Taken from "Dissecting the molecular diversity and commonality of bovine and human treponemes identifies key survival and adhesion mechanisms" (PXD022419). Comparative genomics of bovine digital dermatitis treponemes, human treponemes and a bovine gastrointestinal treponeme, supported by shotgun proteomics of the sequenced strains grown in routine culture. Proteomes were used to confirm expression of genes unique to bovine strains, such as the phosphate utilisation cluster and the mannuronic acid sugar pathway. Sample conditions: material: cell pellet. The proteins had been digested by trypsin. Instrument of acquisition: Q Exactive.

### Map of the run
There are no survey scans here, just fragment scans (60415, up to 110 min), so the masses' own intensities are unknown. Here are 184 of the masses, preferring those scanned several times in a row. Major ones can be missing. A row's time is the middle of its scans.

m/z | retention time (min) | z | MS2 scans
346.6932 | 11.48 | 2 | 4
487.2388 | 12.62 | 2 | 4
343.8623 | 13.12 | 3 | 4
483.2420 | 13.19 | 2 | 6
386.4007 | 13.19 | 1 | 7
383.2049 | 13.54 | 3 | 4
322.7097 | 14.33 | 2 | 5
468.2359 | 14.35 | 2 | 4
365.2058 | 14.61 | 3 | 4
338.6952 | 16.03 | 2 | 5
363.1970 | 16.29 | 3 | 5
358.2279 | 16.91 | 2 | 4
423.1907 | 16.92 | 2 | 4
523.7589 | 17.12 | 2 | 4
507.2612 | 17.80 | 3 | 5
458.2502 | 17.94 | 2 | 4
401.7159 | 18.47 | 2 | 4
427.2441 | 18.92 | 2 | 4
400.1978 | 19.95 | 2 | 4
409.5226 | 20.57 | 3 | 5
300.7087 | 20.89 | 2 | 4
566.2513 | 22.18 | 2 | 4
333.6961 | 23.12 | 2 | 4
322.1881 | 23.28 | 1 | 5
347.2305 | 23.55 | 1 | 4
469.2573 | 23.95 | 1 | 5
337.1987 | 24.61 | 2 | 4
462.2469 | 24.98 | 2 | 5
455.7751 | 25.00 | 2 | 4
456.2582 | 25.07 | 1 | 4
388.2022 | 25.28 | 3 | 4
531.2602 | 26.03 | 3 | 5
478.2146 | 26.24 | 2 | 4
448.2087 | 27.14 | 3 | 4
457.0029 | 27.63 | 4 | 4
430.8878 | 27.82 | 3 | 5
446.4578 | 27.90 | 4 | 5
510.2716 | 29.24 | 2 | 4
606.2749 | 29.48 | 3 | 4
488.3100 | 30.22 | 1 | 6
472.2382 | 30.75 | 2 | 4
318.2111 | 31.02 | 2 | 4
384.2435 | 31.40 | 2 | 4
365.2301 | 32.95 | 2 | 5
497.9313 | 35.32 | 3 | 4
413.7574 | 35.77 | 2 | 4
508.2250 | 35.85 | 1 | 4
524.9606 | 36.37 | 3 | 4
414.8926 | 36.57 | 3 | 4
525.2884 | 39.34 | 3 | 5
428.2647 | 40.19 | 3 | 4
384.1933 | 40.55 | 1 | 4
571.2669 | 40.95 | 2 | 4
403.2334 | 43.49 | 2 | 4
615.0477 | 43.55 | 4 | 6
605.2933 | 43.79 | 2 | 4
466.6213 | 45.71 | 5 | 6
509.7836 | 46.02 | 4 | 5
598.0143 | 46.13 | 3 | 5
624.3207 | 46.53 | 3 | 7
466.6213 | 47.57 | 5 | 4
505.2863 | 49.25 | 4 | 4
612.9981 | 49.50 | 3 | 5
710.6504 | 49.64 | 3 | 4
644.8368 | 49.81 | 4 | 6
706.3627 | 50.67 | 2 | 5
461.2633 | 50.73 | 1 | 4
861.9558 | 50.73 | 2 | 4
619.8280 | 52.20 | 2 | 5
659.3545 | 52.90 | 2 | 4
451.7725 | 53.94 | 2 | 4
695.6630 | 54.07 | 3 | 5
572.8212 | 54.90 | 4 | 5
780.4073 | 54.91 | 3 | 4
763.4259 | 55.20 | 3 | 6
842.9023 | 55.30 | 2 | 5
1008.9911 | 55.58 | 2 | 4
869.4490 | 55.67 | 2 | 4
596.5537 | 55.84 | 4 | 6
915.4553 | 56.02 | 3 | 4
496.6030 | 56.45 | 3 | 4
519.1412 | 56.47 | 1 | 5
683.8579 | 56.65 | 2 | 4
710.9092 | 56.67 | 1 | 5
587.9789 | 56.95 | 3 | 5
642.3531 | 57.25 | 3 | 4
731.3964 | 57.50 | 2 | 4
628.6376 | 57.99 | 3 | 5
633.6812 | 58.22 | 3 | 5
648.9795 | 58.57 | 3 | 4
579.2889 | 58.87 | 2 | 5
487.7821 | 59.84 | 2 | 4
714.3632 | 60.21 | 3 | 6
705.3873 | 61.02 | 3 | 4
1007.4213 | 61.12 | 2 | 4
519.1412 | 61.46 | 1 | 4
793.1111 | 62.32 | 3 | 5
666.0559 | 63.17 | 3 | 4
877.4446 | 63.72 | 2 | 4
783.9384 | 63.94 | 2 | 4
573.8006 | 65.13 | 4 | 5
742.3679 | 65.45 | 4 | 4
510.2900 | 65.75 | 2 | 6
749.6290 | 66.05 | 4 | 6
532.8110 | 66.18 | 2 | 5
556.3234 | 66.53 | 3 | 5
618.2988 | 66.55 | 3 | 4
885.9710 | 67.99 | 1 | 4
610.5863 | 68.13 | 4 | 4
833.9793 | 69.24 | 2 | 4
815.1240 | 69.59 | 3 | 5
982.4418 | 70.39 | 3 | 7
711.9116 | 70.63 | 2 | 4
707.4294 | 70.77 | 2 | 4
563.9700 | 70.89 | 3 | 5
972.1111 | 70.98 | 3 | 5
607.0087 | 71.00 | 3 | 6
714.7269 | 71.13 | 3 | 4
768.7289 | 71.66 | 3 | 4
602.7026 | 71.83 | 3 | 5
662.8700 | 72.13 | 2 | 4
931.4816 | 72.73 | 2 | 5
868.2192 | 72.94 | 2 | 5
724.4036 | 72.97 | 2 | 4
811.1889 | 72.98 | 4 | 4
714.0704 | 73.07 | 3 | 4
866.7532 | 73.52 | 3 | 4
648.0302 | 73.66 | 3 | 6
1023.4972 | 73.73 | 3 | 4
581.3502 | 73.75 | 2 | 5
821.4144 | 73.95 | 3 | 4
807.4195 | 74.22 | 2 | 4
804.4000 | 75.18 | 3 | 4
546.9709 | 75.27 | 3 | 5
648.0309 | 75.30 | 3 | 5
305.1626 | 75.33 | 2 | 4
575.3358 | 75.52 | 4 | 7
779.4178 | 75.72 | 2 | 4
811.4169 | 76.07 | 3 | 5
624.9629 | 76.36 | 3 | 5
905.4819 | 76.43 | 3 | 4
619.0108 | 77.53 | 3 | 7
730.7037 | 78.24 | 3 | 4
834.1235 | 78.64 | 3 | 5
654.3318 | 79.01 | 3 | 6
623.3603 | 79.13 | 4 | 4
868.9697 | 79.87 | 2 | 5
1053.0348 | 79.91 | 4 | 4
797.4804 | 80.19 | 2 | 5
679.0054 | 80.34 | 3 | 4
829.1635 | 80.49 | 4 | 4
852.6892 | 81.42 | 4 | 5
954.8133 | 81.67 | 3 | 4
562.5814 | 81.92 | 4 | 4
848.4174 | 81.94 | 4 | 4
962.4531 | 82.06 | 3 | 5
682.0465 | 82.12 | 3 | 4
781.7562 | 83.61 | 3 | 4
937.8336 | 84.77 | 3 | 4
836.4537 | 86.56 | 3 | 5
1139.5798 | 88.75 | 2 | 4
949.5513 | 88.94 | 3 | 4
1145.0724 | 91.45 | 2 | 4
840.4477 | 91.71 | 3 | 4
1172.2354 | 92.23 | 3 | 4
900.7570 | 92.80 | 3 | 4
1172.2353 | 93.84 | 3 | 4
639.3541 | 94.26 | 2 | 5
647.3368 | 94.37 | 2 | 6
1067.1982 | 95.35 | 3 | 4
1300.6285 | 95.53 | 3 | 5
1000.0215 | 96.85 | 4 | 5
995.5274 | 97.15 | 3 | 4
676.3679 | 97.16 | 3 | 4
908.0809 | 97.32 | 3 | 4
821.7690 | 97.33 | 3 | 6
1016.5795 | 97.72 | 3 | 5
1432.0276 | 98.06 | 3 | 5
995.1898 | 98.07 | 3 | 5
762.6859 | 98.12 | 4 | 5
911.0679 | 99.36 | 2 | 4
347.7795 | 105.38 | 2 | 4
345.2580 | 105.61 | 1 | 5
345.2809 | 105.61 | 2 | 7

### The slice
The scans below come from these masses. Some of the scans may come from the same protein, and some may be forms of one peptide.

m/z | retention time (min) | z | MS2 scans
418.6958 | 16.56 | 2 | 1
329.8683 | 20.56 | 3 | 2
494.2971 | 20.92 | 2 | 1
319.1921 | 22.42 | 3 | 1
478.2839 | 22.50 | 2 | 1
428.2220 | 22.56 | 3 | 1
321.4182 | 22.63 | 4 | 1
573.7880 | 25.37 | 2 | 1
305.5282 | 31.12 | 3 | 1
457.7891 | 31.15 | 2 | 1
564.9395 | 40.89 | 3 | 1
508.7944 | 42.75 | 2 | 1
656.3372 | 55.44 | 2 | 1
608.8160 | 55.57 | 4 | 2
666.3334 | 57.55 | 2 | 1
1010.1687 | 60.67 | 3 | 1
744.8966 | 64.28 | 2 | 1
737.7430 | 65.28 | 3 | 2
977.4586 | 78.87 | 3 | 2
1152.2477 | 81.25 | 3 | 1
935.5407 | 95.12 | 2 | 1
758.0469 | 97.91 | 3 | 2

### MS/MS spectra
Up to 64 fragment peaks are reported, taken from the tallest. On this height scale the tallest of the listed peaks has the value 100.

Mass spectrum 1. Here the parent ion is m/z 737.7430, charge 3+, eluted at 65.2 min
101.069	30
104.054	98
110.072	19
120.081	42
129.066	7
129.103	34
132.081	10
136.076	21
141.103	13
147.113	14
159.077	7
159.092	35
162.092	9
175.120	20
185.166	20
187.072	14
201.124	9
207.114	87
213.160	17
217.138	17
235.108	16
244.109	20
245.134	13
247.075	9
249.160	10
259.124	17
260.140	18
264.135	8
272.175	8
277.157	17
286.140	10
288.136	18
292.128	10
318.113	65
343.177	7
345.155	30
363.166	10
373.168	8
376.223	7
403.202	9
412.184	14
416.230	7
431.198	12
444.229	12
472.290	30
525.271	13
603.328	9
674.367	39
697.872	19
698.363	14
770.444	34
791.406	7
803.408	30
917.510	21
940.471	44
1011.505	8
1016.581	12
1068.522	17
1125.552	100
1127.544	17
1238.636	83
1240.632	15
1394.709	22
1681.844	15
Fragment matches: 147.113: y1 | 770.444: y7 | 917.510: y8 | 1016.581: y9 | 235.108: b2 | 363.166: b3 | 129.103: y1-H2O | 345.155: b3-H2O | 207.114: a2 | 376.223: int YIV | 412.184: int PAEN | 525.271: int PAENI | 120.081: F immonium | 136.076: Y immonium
First choice: SFQYIVITDKVFPAENIVK
Reliability: strong
Competing matches: n/a
Protein: peptidylprolyl isomerase (FUT82_09410, A0AAE6ITX9, Treponema phagedenis)
Probable co-eluting peptide: ADMLVTWGVLGGAHEAMPTVR [z=3] - 175.120: y1 | 187.072: b2 | 318.113: b3 | 431.198: b4 | 472.290: y4 | 603.328: y5 | 674.367: y6 | 803.408: y7 | 940.471: y8 | 1011.505: y9 | 1068.522: y10 | 1125.552: y11 | 1238.636: y12 | 1681.844: y16

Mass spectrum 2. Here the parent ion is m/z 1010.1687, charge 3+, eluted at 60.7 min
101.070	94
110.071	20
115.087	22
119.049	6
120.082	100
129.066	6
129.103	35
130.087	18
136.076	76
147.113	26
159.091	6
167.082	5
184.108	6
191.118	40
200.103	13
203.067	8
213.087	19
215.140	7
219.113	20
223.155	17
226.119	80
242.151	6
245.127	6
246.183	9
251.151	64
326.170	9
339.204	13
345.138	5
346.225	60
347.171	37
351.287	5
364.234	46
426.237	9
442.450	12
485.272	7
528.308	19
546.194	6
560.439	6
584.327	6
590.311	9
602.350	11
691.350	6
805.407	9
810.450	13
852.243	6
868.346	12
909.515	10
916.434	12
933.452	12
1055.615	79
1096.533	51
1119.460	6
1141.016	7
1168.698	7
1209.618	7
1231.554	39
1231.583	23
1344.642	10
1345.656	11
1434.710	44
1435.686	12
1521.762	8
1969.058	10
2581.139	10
Fragment matches: 147.113: y1 | 246.183: y2 | 590.311: y5 | 691.350: y6 | 805.407: y7 | 933.452: y8 | 1096.533: y9 | 1209.618: y10 | 1434.710: y12 | 1521.762: y13 | 251.151: b2 | 364.234: b3 | 1231.583: b11 | 1344.642: b12 | 129.103: y1-H2O | 130.087: y1-NH3 | 485.272: y4-H2O | 916.434: y8-NH3 | 346.225: b3-H2O | 223.155: a2 | 203.067: int SD | 226.119: int PQ | 242.151: int QI | 245.127: int PF | 339.204: int PQI | 345.138: int SEQ | 426.237: int SPQI | 101.070: Q immonium | 110.071: H immonium | 120.082: F immonium | 136.076: Y immonium | 1345.656: b12 isotope
First choice: HLIPFYSDSNGIYSPQIYQNTSEQVK
Reliability: very strong
Competing matches: n/a
Protein: peptidylprolyl isomerase (FUT82_09410, A0AAE6ITX9, Treponema phagedenis)

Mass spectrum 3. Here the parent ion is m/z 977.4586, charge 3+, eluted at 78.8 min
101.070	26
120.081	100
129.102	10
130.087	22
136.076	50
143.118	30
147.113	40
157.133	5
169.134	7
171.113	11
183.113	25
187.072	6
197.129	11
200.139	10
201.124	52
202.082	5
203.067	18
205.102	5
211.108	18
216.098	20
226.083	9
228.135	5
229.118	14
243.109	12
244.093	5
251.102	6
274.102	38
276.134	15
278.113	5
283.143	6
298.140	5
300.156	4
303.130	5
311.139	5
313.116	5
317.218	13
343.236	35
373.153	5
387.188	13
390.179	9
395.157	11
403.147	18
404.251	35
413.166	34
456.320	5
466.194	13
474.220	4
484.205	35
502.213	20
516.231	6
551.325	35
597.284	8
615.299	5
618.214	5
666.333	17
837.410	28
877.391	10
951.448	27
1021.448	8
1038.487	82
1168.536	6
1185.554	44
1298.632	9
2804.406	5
Fragment matches: 147.113: y1 | 317.218: y3 | 404.251: y4 | 551.325: y5 | 837.410: y8 | 951.448: y9 | 1038.487: y10 | 1185.554: y11 | 1298.632: y12 | 229.118: b2 | 502.213: b5 | 615.299: b6 | 129.102: y1-H2O | 130.087: y1-NH3 | 1021.448: y10-NH3 | 1168.536: y11-NH3 | 211.108: b2-H2O | 298.140: b3-H2O | 413.166: b4-H2O | 484.205: b5-H2O | 597.284: b6-H2O | 201.124: a2 | 474.220: a5 | 143.118: int GL-CO | 171.113: int GL | 187.072: int DA | 200.139: int NL-CO | 202.082: int SN | 203.067: int SD | 216.098: int SQ | 228.135: int NL | 243.109: int QN | 251.102: int YS | 274.102: int SDA | 276.134: int FQ | 283.143: int YF-CO | 300.156: int DAI | 303.130: int SSQ | 311.139: int YF | 387.188: int SDAI | 390.179: int FQN | 466.194: int YSSQ | 101.070: Q immonium | 120.081: F immonium | 136.076: Y immonium
First choice: EVSDAIYSSQYFQNLFSNGNDFSGLK
Reliability: very strong
Competing matches: n/a
Protein: peptidylprolyl isomerase (FUT82_09410, A0AAE6ITX9, Treponema phagedenis)

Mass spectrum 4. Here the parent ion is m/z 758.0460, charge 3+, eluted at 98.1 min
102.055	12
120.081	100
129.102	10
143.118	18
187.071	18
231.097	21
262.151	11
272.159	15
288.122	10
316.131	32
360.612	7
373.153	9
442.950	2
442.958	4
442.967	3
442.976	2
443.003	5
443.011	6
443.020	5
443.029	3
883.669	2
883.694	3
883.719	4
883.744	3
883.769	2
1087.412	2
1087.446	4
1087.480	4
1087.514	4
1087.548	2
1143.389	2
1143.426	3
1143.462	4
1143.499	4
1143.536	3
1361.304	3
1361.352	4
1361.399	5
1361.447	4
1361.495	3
Fragment matches: 1143.536: y11 | 231.097: b2 | 272.159: int GTI | 102.055: E immonium | 120.081: F immonium
First choice: TEAGESILTINGGGFTYDGTIR
Reliability: weak
Competing matches: n/a
Protein: HAMP domain-containing protein (SAMN04487775_1034, A0A1I3JFM1, Treponema bryantii), if the peptide is right

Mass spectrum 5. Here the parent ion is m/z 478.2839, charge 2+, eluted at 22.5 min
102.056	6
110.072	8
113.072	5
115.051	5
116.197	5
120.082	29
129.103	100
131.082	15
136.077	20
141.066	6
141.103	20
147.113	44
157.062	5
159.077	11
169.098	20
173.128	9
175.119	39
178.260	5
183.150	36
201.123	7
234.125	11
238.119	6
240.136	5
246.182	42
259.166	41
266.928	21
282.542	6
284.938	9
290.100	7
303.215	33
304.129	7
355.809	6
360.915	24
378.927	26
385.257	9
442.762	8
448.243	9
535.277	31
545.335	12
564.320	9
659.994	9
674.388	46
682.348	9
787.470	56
Fragment matches: 175.119: y1 | 303.215: y2 | 674.388: y5 | 787.470: y6 | 442.762: y7++ | 169.098: b2 | 141.103: a2 | 102.056: E immonium
First choice: APIEIEKR
Reliability: very strong
Competing matches: n/a
Protein: Cell division protein FtsA (ftsA, A0A0B7GTF3, Treponema phagedenis)

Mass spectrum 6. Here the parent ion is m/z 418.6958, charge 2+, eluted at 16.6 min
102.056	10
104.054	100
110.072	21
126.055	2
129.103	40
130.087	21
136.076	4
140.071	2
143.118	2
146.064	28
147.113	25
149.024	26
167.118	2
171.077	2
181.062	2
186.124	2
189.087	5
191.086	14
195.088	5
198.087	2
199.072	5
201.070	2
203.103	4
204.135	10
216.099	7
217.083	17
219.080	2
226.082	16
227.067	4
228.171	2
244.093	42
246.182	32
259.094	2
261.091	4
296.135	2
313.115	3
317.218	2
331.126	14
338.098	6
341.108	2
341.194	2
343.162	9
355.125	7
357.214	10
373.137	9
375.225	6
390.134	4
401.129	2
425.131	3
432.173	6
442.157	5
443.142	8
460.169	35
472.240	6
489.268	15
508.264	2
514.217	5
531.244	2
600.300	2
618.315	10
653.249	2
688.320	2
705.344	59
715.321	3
Fragment matches: 147.113: y1 | 246.182: y2 | 375.225: y3 | 489.268: y4 | 618.315: y5 | 705.344: y6 | 219.080: b2 | 129.103: y1-H2O | 130.087: y1-NH3 | 228.171: y2-H2O | 357.214: y3-H2O | 472.240: y4-NH3 | 600.300: y5-H2O | 688.320: y6-NH3 | 201.070: b2-H2O | 191.086: a2 | 189.087: int SE-CO | 199.072: int SE-H2O | 216.099: int EN-CO | 217.083: int SE | 226.082: int EN-H2O | 244.093: int EN | 313.115: int SEN-H2O | 331.126: int SEN | 343.162: int NEV | 355.125: int ENE-H2O | 373.137: int ENE | 460.169: int SENE | 102.056: E immonium | 104.054: M immonium
First choice: MSENEVK
Reliability: very strong
Competing matches: n/a
Protein: peptidylprolyl isomerase (FUT82_09410, A0AAE6ITX9, Treponema phagedenis)

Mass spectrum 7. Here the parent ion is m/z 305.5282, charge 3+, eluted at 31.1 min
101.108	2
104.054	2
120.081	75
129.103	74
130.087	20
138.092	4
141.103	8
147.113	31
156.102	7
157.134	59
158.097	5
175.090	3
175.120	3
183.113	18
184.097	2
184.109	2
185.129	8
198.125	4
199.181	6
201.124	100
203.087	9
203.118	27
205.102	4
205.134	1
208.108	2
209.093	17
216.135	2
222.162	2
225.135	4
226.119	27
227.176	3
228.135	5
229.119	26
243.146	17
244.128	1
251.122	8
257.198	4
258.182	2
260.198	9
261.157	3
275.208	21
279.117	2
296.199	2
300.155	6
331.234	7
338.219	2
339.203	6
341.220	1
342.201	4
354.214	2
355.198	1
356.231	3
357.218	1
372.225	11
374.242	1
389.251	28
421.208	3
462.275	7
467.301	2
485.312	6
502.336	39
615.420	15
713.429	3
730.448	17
Fragment matches: 147.113: y1 | 275.208: y2 | 389.251: y3 | 502.336: y4 | 615.420: y5 | 730.448: y6 | 185.129: b2 | 300.155: b3 | 129.103: y1-H2O | 130.087: y1-NH3 | 257.198: y2-H2O | 258.182: y2-NH3 | 372.225: y3-NH3 | 485.312: y4-NH3 | 357.218: y6-NH3++ | 157.134: a2 | 341.220: int LLN | 342.201: int LDL | 356.231: int LNK | 101.108: K immonium
First choice: ALDLLNKK
Reliability: very strong
Competing matches: n/a
Protein: peptidylprolyl isomerase (FUT82_09410, A0AAE6ITX9, Treponema phagedenis)

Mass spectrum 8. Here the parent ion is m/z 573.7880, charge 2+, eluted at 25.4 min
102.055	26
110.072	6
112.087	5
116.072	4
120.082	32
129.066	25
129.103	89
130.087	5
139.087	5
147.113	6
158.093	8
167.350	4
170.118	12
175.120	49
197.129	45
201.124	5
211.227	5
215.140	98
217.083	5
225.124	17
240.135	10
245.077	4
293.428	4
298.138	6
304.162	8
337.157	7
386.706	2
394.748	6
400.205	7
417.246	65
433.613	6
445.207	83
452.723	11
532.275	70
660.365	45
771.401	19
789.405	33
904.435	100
Fragment matches: 175.120: y1 | 304.162: y2 | 417.246: y3 | 532.275: y4 | 660.365: y5 | 789.405: y6 | 904.435: y7 | 452.723: y7++ | 158.093: y1-NH3 | 771.401: y6-H2O | 225.124: b2-H2O | 102.055: a1 | 215.140: a2 | 217.083: int DE-CO | 245.077: int DE | 112.087: R-NH3 immonium
First choice: EIDEKDIER
Reliability: very strong
Competing matches: n/a
Protein: Cell division protein FtsA (ftsA, A0A0B7GTF3, Treponema phagedenis)

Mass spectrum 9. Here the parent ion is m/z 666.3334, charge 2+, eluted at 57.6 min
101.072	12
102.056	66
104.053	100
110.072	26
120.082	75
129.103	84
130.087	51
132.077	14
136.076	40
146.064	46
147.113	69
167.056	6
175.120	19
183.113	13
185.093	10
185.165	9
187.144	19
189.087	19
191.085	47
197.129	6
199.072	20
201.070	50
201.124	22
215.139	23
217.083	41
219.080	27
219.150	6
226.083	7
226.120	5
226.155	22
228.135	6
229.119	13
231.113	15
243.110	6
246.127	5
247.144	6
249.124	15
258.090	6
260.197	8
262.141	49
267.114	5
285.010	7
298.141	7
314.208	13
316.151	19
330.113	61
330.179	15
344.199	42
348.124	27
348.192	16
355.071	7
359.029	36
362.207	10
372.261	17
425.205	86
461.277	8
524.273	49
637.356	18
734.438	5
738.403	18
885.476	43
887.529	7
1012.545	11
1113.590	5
Fragment matches: 147.113: y1 | 262.141: y2 | 425.205: y3 | 524.273: y4 | 637.356: y5 | 738.403: y6 | 885.476: y7 | 1113.590: y9 | 219.080: b2 | 348.124: b3 | 129.103: y1-H2O | 130.087: y1-NH3 | 201.070: b2-H2O | 330.113: b3-H2O | 191.085: a2 | 187.144: int TI-CO | 189.087: int SE-CO | 197.129: int TI-H2O | 199.072: int SE-H2O | 201.124: int EV-CO | 215.139: int TI | 217.083: int SE | 219.150: int VF-CO | 229.119: int EV | 231.113: int FT-H2O | 247.144: int VF | 249.124: int FT | 298.141: int SEV-H2O | 314.208: int TIV | 316.151: int SEV | 344.199: int FTI-H2O | 348.192: int VFT | 362.207: int FTI | 461.277: int VFTI | 102.056: E immonium | 104.053: M immonium | 120.082: F immonium | 136.076: Y immonium
First choice: MSEVFTIVYDK
Reliability: very strong
Competing matches: n/a
Protein: Cell division protein FtsA (ftsA, A0A0B7GTF3, Treponema phagedenis)

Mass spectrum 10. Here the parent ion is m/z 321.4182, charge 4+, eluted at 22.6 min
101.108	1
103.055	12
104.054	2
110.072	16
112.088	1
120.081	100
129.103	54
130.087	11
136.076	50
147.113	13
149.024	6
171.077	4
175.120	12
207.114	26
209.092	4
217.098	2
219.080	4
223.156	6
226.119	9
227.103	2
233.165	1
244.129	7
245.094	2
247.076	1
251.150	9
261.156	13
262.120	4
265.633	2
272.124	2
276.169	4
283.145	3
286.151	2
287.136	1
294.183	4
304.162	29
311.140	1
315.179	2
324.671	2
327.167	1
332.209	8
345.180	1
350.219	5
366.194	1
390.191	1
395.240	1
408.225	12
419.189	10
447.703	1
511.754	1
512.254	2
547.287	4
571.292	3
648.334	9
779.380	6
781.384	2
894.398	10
Fragment matches: 175.120: y1 | 304.162: y2 | 419.189: y3 | 547.287: y4 | 648.334: y5 | 324.671: y5++ | 779.380: y6 | 390.191: y6++ | 894.398: y7 | 447.703: y7++ | 511.754: y8++ | 261.156: b2 | 327.167: b8+++ | 286.151: y2-H2O | 287.136: y2-NH3 | 265.633: y4-NH3++ | 244.129: b4-NH3++ | 233.165: a2 | 219.080: int DM-CO | 247.076: int DM | 345.180: int TKD | 101.108: K immonium | 104.054: M immonium | 112.088: R-NH3 immonium | 120.081: F immonium
First choice: FIKDMTKDER
Reliability: very strong
Competing matches: n/a
Protein: peptidylprolyl isomerase (FUT82_09410, A0AAE6ITX9, Treponema phagedenis)

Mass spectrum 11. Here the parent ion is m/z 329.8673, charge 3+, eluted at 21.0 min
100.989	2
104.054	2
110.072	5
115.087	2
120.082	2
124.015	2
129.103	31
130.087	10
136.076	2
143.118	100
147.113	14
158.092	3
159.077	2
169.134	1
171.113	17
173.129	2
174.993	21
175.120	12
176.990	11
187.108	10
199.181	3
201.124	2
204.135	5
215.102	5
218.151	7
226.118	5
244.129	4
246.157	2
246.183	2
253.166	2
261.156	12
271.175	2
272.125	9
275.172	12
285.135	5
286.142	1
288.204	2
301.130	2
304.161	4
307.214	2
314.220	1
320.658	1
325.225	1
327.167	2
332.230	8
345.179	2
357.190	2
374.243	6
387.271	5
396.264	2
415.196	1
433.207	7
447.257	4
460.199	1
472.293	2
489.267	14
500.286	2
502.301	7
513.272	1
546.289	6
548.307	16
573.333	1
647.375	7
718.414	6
Fragment matches: 147.113: y1 | 204.135: y2 | 332.230: y3 | 447.257: y4 | 548.307: y5 | 647.375: y6 | 718.414: y7 | 171.113: b2 | 129.103: y1-H2O | 130.087: y1-NH3 | 187.108: y2-NH3 | 314.220: y3-H2O | 143.118: a2 | 173.129: int VT-CO | 201.124: int VT | 244.129: int DK | 327.167: int TDK-H2O | 345.179: int TDK
First choice: GIVAVTDKGK
Reliability: very strong
Competing matches: n/a
Protein: Cell division protein FtsA (ftsA, A0A0B7GTF3, Treponema phagedenis)
Probable co-eluting peptide: GIDVGAK [z=2] - 218.151: y2 | 275.172: y3 | 286.142: b3 | 374.243: y4 | 489.267: y5 | 513.272: b6

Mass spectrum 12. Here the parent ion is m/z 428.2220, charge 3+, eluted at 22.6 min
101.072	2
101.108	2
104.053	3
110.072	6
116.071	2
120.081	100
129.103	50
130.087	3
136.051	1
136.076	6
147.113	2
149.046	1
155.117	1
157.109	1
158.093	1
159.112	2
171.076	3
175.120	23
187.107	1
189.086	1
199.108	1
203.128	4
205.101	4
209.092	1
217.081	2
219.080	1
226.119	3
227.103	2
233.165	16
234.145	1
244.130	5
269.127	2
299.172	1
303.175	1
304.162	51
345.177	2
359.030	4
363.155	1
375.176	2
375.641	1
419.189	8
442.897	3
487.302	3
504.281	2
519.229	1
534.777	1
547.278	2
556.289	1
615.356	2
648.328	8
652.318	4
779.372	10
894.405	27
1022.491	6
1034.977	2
Same neutral mass as scan 10, at another charge and at about the same time. Recurring here: that scan's y1, y2, y3, y4, y5, y6 and y7.
Fragment matches: 175.120: y1 | 304.162: y2 | 419.189: y3 | 547.278: y4 | 648.328: y5 | 779.372: y6 | 894.405: y7 | 1022.491: y8 | 504.281: b4 | 157.109: y1-H2O | 158.093: y1-NH3 | 244.130: b4-NH3++ | 233.165: a2 | 345.177: int TKD | 101.108: K immonium | 104.053: M immonium | 120.081: F immonium
First choice: FIKDMTKDER
Reliability: very strong
Competing matches: n/a
Protein: peptidylprolyl isomerase (FUT82_09410, A0AAE6ITX9, Treponema phagedenis)

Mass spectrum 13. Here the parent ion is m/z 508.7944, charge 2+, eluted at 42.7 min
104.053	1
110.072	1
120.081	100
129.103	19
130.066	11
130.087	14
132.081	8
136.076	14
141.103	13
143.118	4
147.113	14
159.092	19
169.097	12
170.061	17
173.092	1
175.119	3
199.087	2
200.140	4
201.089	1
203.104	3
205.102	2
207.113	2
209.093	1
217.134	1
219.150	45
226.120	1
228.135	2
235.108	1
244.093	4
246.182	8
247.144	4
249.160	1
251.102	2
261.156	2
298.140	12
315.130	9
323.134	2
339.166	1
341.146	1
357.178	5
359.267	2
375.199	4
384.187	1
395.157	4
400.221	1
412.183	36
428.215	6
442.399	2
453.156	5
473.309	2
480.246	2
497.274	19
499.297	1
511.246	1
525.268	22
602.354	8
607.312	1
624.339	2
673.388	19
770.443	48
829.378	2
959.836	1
Fragment matches: 147.113: y1 | 246.182: y2 | 359.267: y3 | 473.309: y4 | 602.354: y5 | 673.388: y6 | 770.443: y7 | 247.144: b2 | 129.103: y1-H2O | 130.087: y1-NH3 | 219.150: a2 | 141.103: int PA-CO | 169.097: int PA | 173.092: int AE-CO | 200.140: int NI-CO | 201.089: int AE | 228.135: int NI | 244.093: int EN | 298.140: int PAE | 315.130: int AEN | 339.166: int ENI-H2O | 357.178: int ENI | 412.183: int PAEN | 428.215: int AENI | 525.268: int PAENI | 624.339: int PAENIV | 120.081: F immonium
First choice: VFPAENIVK
Reliability: very strong
Competing matches: n/a
Protein: peptidylprolyl isomerase (FUT82_09410, A0AAE6ITX9, Treponema phagedenis)

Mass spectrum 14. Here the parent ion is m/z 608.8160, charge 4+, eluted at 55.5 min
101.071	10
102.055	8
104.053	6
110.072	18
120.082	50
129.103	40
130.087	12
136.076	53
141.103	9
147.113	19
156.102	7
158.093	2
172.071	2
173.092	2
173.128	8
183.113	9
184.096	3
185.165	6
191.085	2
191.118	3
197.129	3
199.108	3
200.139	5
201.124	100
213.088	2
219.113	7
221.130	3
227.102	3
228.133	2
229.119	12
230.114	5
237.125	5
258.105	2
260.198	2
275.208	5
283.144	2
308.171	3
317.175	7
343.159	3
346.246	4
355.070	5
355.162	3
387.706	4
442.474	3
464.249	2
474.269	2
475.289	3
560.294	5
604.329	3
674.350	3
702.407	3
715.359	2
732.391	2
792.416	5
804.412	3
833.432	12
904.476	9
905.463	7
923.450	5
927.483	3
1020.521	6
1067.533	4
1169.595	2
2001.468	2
Fragment matches: 147.113: y1 | 275.208: y2 | 346.246: y3 | 475.289: y4 | 604.329: y5 | 732.391: y6 | 833.432: y7 | 904.476: y8 | 1067.533: y9 | 229.119: b2 | 1020.521: b9 | 129.103: y1-H2O | 130.087: y1-NH3 | 715.359: y6-NH3 | 674.350: b12-H2O++ | 201.124: a2 | 173.092: int AT | 191.118: int FA-CO | 200.139: int AK | 219.113: int FA | 230.114: int TQ | 308.171: int AVH | 101.071: Q immonium | 102.055: E immonium | 104.053: M immonium | 110.072: H immonium | 120.082: F immonium | 136.076: Y immonium
First choice: DLFAVHHLSMLTYATQEEAKK
Reliability: very strong
Competing matches: n/a
Protein: peptidylprolyl isomerase (FUT82_09410, A0AAE6ITX9, Treponema phagedenis)

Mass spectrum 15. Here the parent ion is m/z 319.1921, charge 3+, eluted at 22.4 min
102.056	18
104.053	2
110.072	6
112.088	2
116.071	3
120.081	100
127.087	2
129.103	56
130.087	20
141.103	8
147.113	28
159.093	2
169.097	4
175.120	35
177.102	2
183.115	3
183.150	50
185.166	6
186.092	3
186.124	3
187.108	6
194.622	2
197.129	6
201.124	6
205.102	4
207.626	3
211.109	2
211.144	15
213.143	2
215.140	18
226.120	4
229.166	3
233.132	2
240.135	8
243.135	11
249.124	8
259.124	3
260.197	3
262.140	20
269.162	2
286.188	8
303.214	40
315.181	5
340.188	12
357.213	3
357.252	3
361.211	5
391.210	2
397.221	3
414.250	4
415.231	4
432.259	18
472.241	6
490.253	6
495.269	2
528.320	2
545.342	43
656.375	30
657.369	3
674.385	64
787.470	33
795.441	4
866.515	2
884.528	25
Same neutral mass as scan 5, in a different charge state and at about the same time. The peaks in common include that scan's b2, y1, y2, y5 and y6.
Fragment matches: 175.120: y1 | 303.214: y2 | 432.259: y3 | 545.342: y4 | 674.385: y5 | 787.470: y6 | 884.528: y7 | 169.097: b2 | 286.188: y2-NH3 | 414.250: y3-H2O | 415.231: y3-NH3 | 207.626: y3-H2O++ | 528.320: y4-NH3 | 656.375: y5-H2O | 866.515: y7-H2O | 141.103: a2 | 183.150: int PI-CO | 211.144: int PI | 215.140: int IE-CO | 243.135: int IE | 340.188: int PIE | 102.056: E immonium | 112.088: R-NH3 immonium
First choice: APIEIEKR
Reliability: very strong
Competing matches: n/a
Protein: Cell division protein FtsA (ftsA, A0A0B7GTF3, Treponema phagedenis)

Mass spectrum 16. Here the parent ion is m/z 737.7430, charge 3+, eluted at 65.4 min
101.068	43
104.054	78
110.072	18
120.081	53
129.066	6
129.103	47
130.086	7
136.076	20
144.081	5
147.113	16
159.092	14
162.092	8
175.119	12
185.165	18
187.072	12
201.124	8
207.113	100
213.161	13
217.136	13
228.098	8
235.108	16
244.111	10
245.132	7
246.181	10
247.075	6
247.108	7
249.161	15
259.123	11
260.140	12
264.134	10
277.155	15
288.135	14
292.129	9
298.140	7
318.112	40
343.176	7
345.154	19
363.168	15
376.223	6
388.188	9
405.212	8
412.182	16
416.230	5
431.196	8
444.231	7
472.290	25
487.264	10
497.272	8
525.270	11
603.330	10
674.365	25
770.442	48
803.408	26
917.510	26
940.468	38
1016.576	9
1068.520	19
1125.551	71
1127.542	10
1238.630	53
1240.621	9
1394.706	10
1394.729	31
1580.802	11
The same precursor as scan 1 and at about the same time. Recurring here: that scan's b2, b3, y1, y7, y8 and y9.
Fragment matches: 147.113: y1 | 246.181: y2 | 770.442: y7 | 917.510: y8 | 1016.576: y9 | 235.108: b2 | 363.168: b3 | 129.103: y1-H2O | 130.086: y1-NH3 | 345.154: b3-H2O | 207.113: a2 | 298.140: int PAE | 376.223: int YIV | 405.212: int QYI | 412.182: int PAEN | 525.270: int PAENI | 120.081: F immonium | 136.076: Y immonium
First choice: SFQYIVITDKVFPAENIVK
Reliability: strong
Competing matches: n/a
Protein: peptidylprolyl isomerase (FUT82_09410, A0AAE6ITX9, Treponema phagedenis)
Probable co-eluting peptide: ADMLVTWGVLGGAHEAMPTVR [z=3] - 175.119: y1 | 187.072: b2 | 318.112: b3 | 431.196: b4 | 472.290: y4 | 603.330: y5 | 674.365: y6 | 803.408: y7 | 940.468: y8 | 1068.520: y10 | 1125.551: y11 | 1238.630: y12 | 1394.729: y14 | 1580.802: y15

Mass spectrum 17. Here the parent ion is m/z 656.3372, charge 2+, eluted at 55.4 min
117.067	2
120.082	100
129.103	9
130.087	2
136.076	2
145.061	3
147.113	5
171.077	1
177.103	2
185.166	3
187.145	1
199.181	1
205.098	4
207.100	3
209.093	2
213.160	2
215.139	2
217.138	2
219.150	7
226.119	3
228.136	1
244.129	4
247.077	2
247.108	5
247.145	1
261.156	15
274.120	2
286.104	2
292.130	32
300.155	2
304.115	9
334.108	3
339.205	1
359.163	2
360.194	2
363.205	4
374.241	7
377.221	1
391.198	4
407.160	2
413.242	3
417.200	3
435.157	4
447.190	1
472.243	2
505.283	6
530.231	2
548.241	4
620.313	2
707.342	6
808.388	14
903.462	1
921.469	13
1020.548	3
Fragment matches: 147.113: y1 | 261.156: y2 | 374.241: y3 | 505.283: y4 | 620.313: y5 | 707.342: y6 | 808.388: y7 | 921.469: y8 | 1020.548: y9 | 145.061: b2 | 292.130: b3 | 391.198: b4 | 129.103: y1-H2O | 130.087: y1-NH3 | 244.129: y2-NH3 | 903.462: y8-H2O | 274.120: b3-H2O | 117.067: a2 | 363.205: a4 | 177.103: int GF-CO | 185.166: int VL-CO | 187.145: int LT-CO | 205.098: int GF | 213.160: int VL | 215.139: int LT | 219.150: int FV-CO | 228.136: int LN | 247.077: int DM | 247.145: int FV | 286.104: int TSD-H2O | 304.115: int TSD | 334.108: int SDM | 417.200: int LTSD | 435.157: int TSDM | 447.190: int SDML | 120.082: F immonium
First choice: SGFVLTSDMLNK
Reliability: very strong
Competing matches: n/a
Protein: peptidylprolyl isomerase (FUT82_09410, A0AAE6ITX9, Treponema phagedenis)

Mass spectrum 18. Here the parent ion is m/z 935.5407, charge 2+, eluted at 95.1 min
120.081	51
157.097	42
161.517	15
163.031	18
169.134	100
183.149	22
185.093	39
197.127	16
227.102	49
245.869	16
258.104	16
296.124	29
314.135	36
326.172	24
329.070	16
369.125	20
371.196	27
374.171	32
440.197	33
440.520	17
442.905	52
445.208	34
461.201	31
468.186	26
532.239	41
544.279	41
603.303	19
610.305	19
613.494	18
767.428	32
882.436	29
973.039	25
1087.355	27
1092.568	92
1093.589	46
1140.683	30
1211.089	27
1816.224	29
Fragment matches: 1140.683: y10 | 185.093: b2 | 314.135: b3 | 461.201: b4 | 532.239: b5 | 296.124: b3-H2O | 157.097: a2 | 374.171: int PEF | 445.208: int PEFA | 544.279: int PEFAV | 120.081: F immonium
First choice: SPEFAVVLGLLLEQVQK
Reliability: strong
Competing matches: n/a
Protein: Cell division protein FtsA (ftsA, A0A0B7GTF3, Treponema phagedenis)

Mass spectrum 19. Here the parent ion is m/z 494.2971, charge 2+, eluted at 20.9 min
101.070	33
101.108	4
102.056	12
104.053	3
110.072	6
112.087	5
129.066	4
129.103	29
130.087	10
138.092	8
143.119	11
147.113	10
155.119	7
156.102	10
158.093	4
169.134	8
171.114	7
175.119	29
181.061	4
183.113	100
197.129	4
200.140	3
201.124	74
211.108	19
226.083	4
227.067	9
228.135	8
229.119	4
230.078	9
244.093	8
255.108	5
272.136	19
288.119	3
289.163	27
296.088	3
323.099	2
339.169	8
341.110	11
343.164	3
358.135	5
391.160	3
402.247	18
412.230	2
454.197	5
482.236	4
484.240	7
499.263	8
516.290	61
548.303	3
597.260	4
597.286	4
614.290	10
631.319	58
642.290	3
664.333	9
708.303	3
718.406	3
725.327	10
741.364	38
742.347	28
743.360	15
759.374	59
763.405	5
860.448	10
Same neutral mass as scan 11, in a different charge state and at about the same time. Recurring here: scan 11's b2, y1, y5 and y7.
Fragment matches: 147.113: y1 | 548.303: y5 | 718.406: y7 | 171.114: b2 | 129.103: y1-H2O | 130.087: y1-NH3 | 412.230: b9-H2O++ | 143.119: a2 | 101.108: K immonium
First choice: GIVAVTDKGK
Reliability: strong
Competing matches: n/a
Protein: Cell division protein FtsA (ftsA, A0A0B7GTF3, Treponema phagedenis)
Probable co-eluting peptide: EVQDNLNR [z=2] - 175.119: y1 | 229.119: b2 | 289.163: y2 | 402.247: y3 | 516.290: y4 | 631.319: y5 | 759.374: y6

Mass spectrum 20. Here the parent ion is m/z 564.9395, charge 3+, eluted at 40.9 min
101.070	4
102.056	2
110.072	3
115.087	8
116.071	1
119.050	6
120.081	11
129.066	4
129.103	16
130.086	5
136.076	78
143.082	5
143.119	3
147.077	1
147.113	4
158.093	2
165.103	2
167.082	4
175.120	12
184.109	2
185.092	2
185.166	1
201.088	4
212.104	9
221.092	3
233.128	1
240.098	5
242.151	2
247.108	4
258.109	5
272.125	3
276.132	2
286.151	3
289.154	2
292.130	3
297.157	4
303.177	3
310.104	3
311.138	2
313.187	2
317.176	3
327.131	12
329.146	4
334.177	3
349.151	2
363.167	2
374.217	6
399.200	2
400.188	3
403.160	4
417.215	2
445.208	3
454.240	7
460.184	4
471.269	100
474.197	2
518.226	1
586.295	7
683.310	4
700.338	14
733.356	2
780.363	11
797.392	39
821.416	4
Fragment matches: 175.120: y1 | 303.177: y2 | 374.217: y3 | 471.269: y4 | 586.295: y5 | 700.338: y6 | 797.392: y7 | 399.200: y7++ | 143.082: b2 | 272.125: b3 | 400.188: b4 | 733.356: b7 | 158.093: y1-NH3 | 286.151: y2-NH3 | 454.240: y4-NH3 | 683.310: y6-NH3 | 780.363: y7-NH3 | 115.087: a2 | 184.109: int PN-CO | 201.088: int AE | 212.104: int PN | 221.092: int YG | 240.098: int EQ-H2O | 258.109: int EQ | 292.130: int QY | 297.157: int PAQ | 311.138: int AEQ-H2O | 327.131: int PND | 329.146: int AEQ | 334.177: int YGL | 349.151: int QYG | 101.070: Q immonium | 102.056: E immonium | 136.076: Y immonium
First choice: AAEQYGLYPNDPAQR
Reliability: very strong
Competing matches: n/a
Protein: peptidylprolyl isomerase (FUT82_09410, A0AAE6ITX9, Treponema phagedenis)

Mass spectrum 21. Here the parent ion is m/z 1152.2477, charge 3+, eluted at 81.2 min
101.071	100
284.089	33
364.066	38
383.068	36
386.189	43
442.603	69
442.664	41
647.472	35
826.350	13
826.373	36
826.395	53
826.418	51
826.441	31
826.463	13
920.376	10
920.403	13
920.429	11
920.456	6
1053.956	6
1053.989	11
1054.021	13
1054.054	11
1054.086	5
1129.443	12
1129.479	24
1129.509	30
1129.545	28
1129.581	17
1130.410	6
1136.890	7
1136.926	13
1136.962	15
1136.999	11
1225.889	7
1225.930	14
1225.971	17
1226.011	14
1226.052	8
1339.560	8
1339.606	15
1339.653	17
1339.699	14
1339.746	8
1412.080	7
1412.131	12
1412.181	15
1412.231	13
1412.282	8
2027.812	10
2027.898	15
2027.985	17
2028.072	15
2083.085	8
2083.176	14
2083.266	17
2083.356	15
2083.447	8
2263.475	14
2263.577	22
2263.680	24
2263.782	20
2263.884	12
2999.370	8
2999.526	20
Fragment matches: nothing assigned
First choice: none found

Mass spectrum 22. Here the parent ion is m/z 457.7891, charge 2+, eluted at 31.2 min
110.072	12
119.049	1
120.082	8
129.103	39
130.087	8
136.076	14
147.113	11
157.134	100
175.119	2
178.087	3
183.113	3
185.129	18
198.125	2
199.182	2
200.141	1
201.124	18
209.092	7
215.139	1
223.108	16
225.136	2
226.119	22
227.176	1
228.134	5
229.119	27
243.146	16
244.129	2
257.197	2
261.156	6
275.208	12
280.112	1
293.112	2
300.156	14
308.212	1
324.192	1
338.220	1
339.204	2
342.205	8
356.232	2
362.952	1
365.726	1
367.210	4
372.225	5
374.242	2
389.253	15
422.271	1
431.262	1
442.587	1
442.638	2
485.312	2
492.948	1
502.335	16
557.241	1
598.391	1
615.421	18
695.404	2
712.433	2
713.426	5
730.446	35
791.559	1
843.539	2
The same neutral mass as scan 7, at another charge and at about the same time. Recurring here: scan 7's b2, b3, y1, y2, y3, y4, y5 and y6.
Fragment matches: 147.113: y1 | 275.208: y2 | 389.253: y3 | 502.335: y4 | 615.421: y5 | 308.212: y5++ | 730.446: y6 | 365.726: y6++ | 843.539: y7 | 422.271: y7++ | 185.129: b2 | 300.156: b3 | 129.103: y1-H2O | 130.087: y1-NH3 | 257.197: y2-H2O | 372.225: y3-NH3 | 485.312: y4-NH3 | 598.391: y5-NH3 | 712.433: y6-H2O | 713.426: y6-NH3 | 157.134: a2 | 199.182: int LL-CO | 200.141: int LN-CO | 201.124: int LD-CO | 227.176: int LL | 228.134: int LN | 229.119: int LD | 243.146: int NK | 342.205: int LDL | 356.232: int LNK
First choice: ALDLLNKK
Reliability: very strong
Competing matches: n/a
Protein: peptidylprolyl isomerase (FUT82_09410, A0AAE6ITX9, Treponema phagedenis)

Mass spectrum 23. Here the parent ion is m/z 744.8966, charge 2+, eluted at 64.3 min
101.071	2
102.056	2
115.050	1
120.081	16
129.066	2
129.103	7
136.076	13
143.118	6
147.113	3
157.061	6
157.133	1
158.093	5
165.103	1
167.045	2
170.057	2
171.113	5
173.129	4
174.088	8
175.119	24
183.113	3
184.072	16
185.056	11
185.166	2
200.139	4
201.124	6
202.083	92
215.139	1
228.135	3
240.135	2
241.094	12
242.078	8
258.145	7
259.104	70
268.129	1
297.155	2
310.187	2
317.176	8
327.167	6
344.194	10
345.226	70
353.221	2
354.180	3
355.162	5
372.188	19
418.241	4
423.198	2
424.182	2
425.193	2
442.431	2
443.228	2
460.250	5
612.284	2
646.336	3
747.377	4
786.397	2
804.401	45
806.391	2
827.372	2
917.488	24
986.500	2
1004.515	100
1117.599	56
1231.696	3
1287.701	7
Fragment matches: 175.119: y1 | 345.226: y3 | 460.250: y4 | 646.336: y5 | 747.377: y6 | 804.401: y7 | 917.488: y8 | 1004.515: y9 | 1117.599: y10 | 1287.701: y12 | 202.083: b2 | 259.104: b3 | 372.188: b4 | 158.093: y1-NH3 | 443.228: y4-NH3 | 786.397: y7-H2O | 986.500: y9-H2O | 184.072: b2-H2O | 185.056: b2-NH3 | 241.094: b3-H2O | 242.078: b3-NH3 | 354.180: b4-H2O | 355.162: b4-NH3 | 174.088: a2 | 344.194: a4 | 143.118: int GL-CO | 171.113: int GL | 173.129: int IS-CO | 183.113: int IS-H2O | 201.124: int IS | 240.135: int SGL-H2O | 258.145: int SGL
First choice: NSGLISLGTWDGIR
Reliability: very strong
Competing matches: n/a
Protein: peptidylprolyl isomerase (FUT82_09410, A0AAE6ITX9, Treponema phagedenis)

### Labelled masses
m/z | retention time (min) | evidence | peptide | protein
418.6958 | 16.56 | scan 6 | MSENEVK | peptidylprolyl isomerase (A0AAE6ITX9)
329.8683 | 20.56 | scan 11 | GIVAVTDKGK | ftsA
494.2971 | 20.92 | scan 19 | GIVAVTDKGK | ftsA
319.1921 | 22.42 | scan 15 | APIEIEKR | ftsA
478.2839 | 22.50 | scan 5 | APIEIEKR | ftsA
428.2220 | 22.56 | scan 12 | FIKDMTKDER | peptidylprolyl isomerase (A0AAE6ITX9)
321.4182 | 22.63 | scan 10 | FIKDMTKDER | peptidylprolyl isomerase (A0AAE6ITX9)
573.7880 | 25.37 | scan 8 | EIDEKDIER | ftsA
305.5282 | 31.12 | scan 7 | ALDLLNKK | peptidylprolyl isomerase (A0AAE6ITX9)
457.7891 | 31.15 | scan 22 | ALDLLNKK | peptidylprolyl isomerase (A0AAE6ITX9)
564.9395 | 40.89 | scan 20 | AAEQYGLYPNDPAQR | peptidylprolyl isomerase (A0AAE6ITX9)
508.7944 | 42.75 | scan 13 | VFPAENIVK | peptidylprolyl isomerase (A0AAE6ITX9)
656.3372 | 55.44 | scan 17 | SGFVLTSDMLNK | peptidylprolyl isomerase (A0AAE6ITX9)
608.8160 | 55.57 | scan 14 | DLFAVHHLSMLTYATQEEAKK | peptidylprolyl isomerase (A0AAE6ITX9)
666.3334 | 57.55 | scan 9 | MSEVFTIVYDK | ftsA
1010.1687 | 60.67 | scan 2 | HLIPFYSDSNGIYSPQIYQNTSEQVK | peptidylprolyl isomerase (A0AAE6ITX9)
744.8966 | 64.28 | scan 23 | NSGLISLGTWDGIR | peptidylprolyl isomerase (A0AAE6ITX9)
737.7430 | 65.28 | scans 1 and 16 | SFQYIVITDKVFPAENIVK | peptidylprolyl isomerase (A0AAE6ITX9)
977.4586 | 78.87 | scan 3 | EVSDAIYSSQYFQNLFSNGNDFSGLK | peptidylprolyl isomerase (A0AAE6ITX9)
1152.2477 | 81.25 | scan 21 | unassigned | -
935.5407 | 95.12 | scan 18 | SPEFAVVLGLLLEQVQK | ftsA
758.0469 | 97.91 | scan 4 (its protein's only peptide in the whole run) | TEAGESILTINGGGFTYDGTIR (only a guess) | HAMP domain-containing protein (A0A1I3JFM1), if the peptide is right (rests on one peptide)

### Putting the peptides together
- Scans 1, 2, 3, 6, 7, 10, 12, 13, 14, 16, 17, 20, 22 and 23: 11 peptides of peptidylprolyl isomerase (FUT82_09410, A0AAE6ITX9, Treponema phagedenis). These scans cover residues 39-52, 71-85, 113-150, 156-217 and 224-252 of its 510 residues.
- Scans 5, 8, 9, 11, 15, 18 and 19: 5 peptides of Cell division protein FtsA (ftsA, A0A0B7GTF3, Treponema phagedenis). These scans cover residues 90-99, 103-111, 284-291, 301-311 and 367-383 of its 412 residues.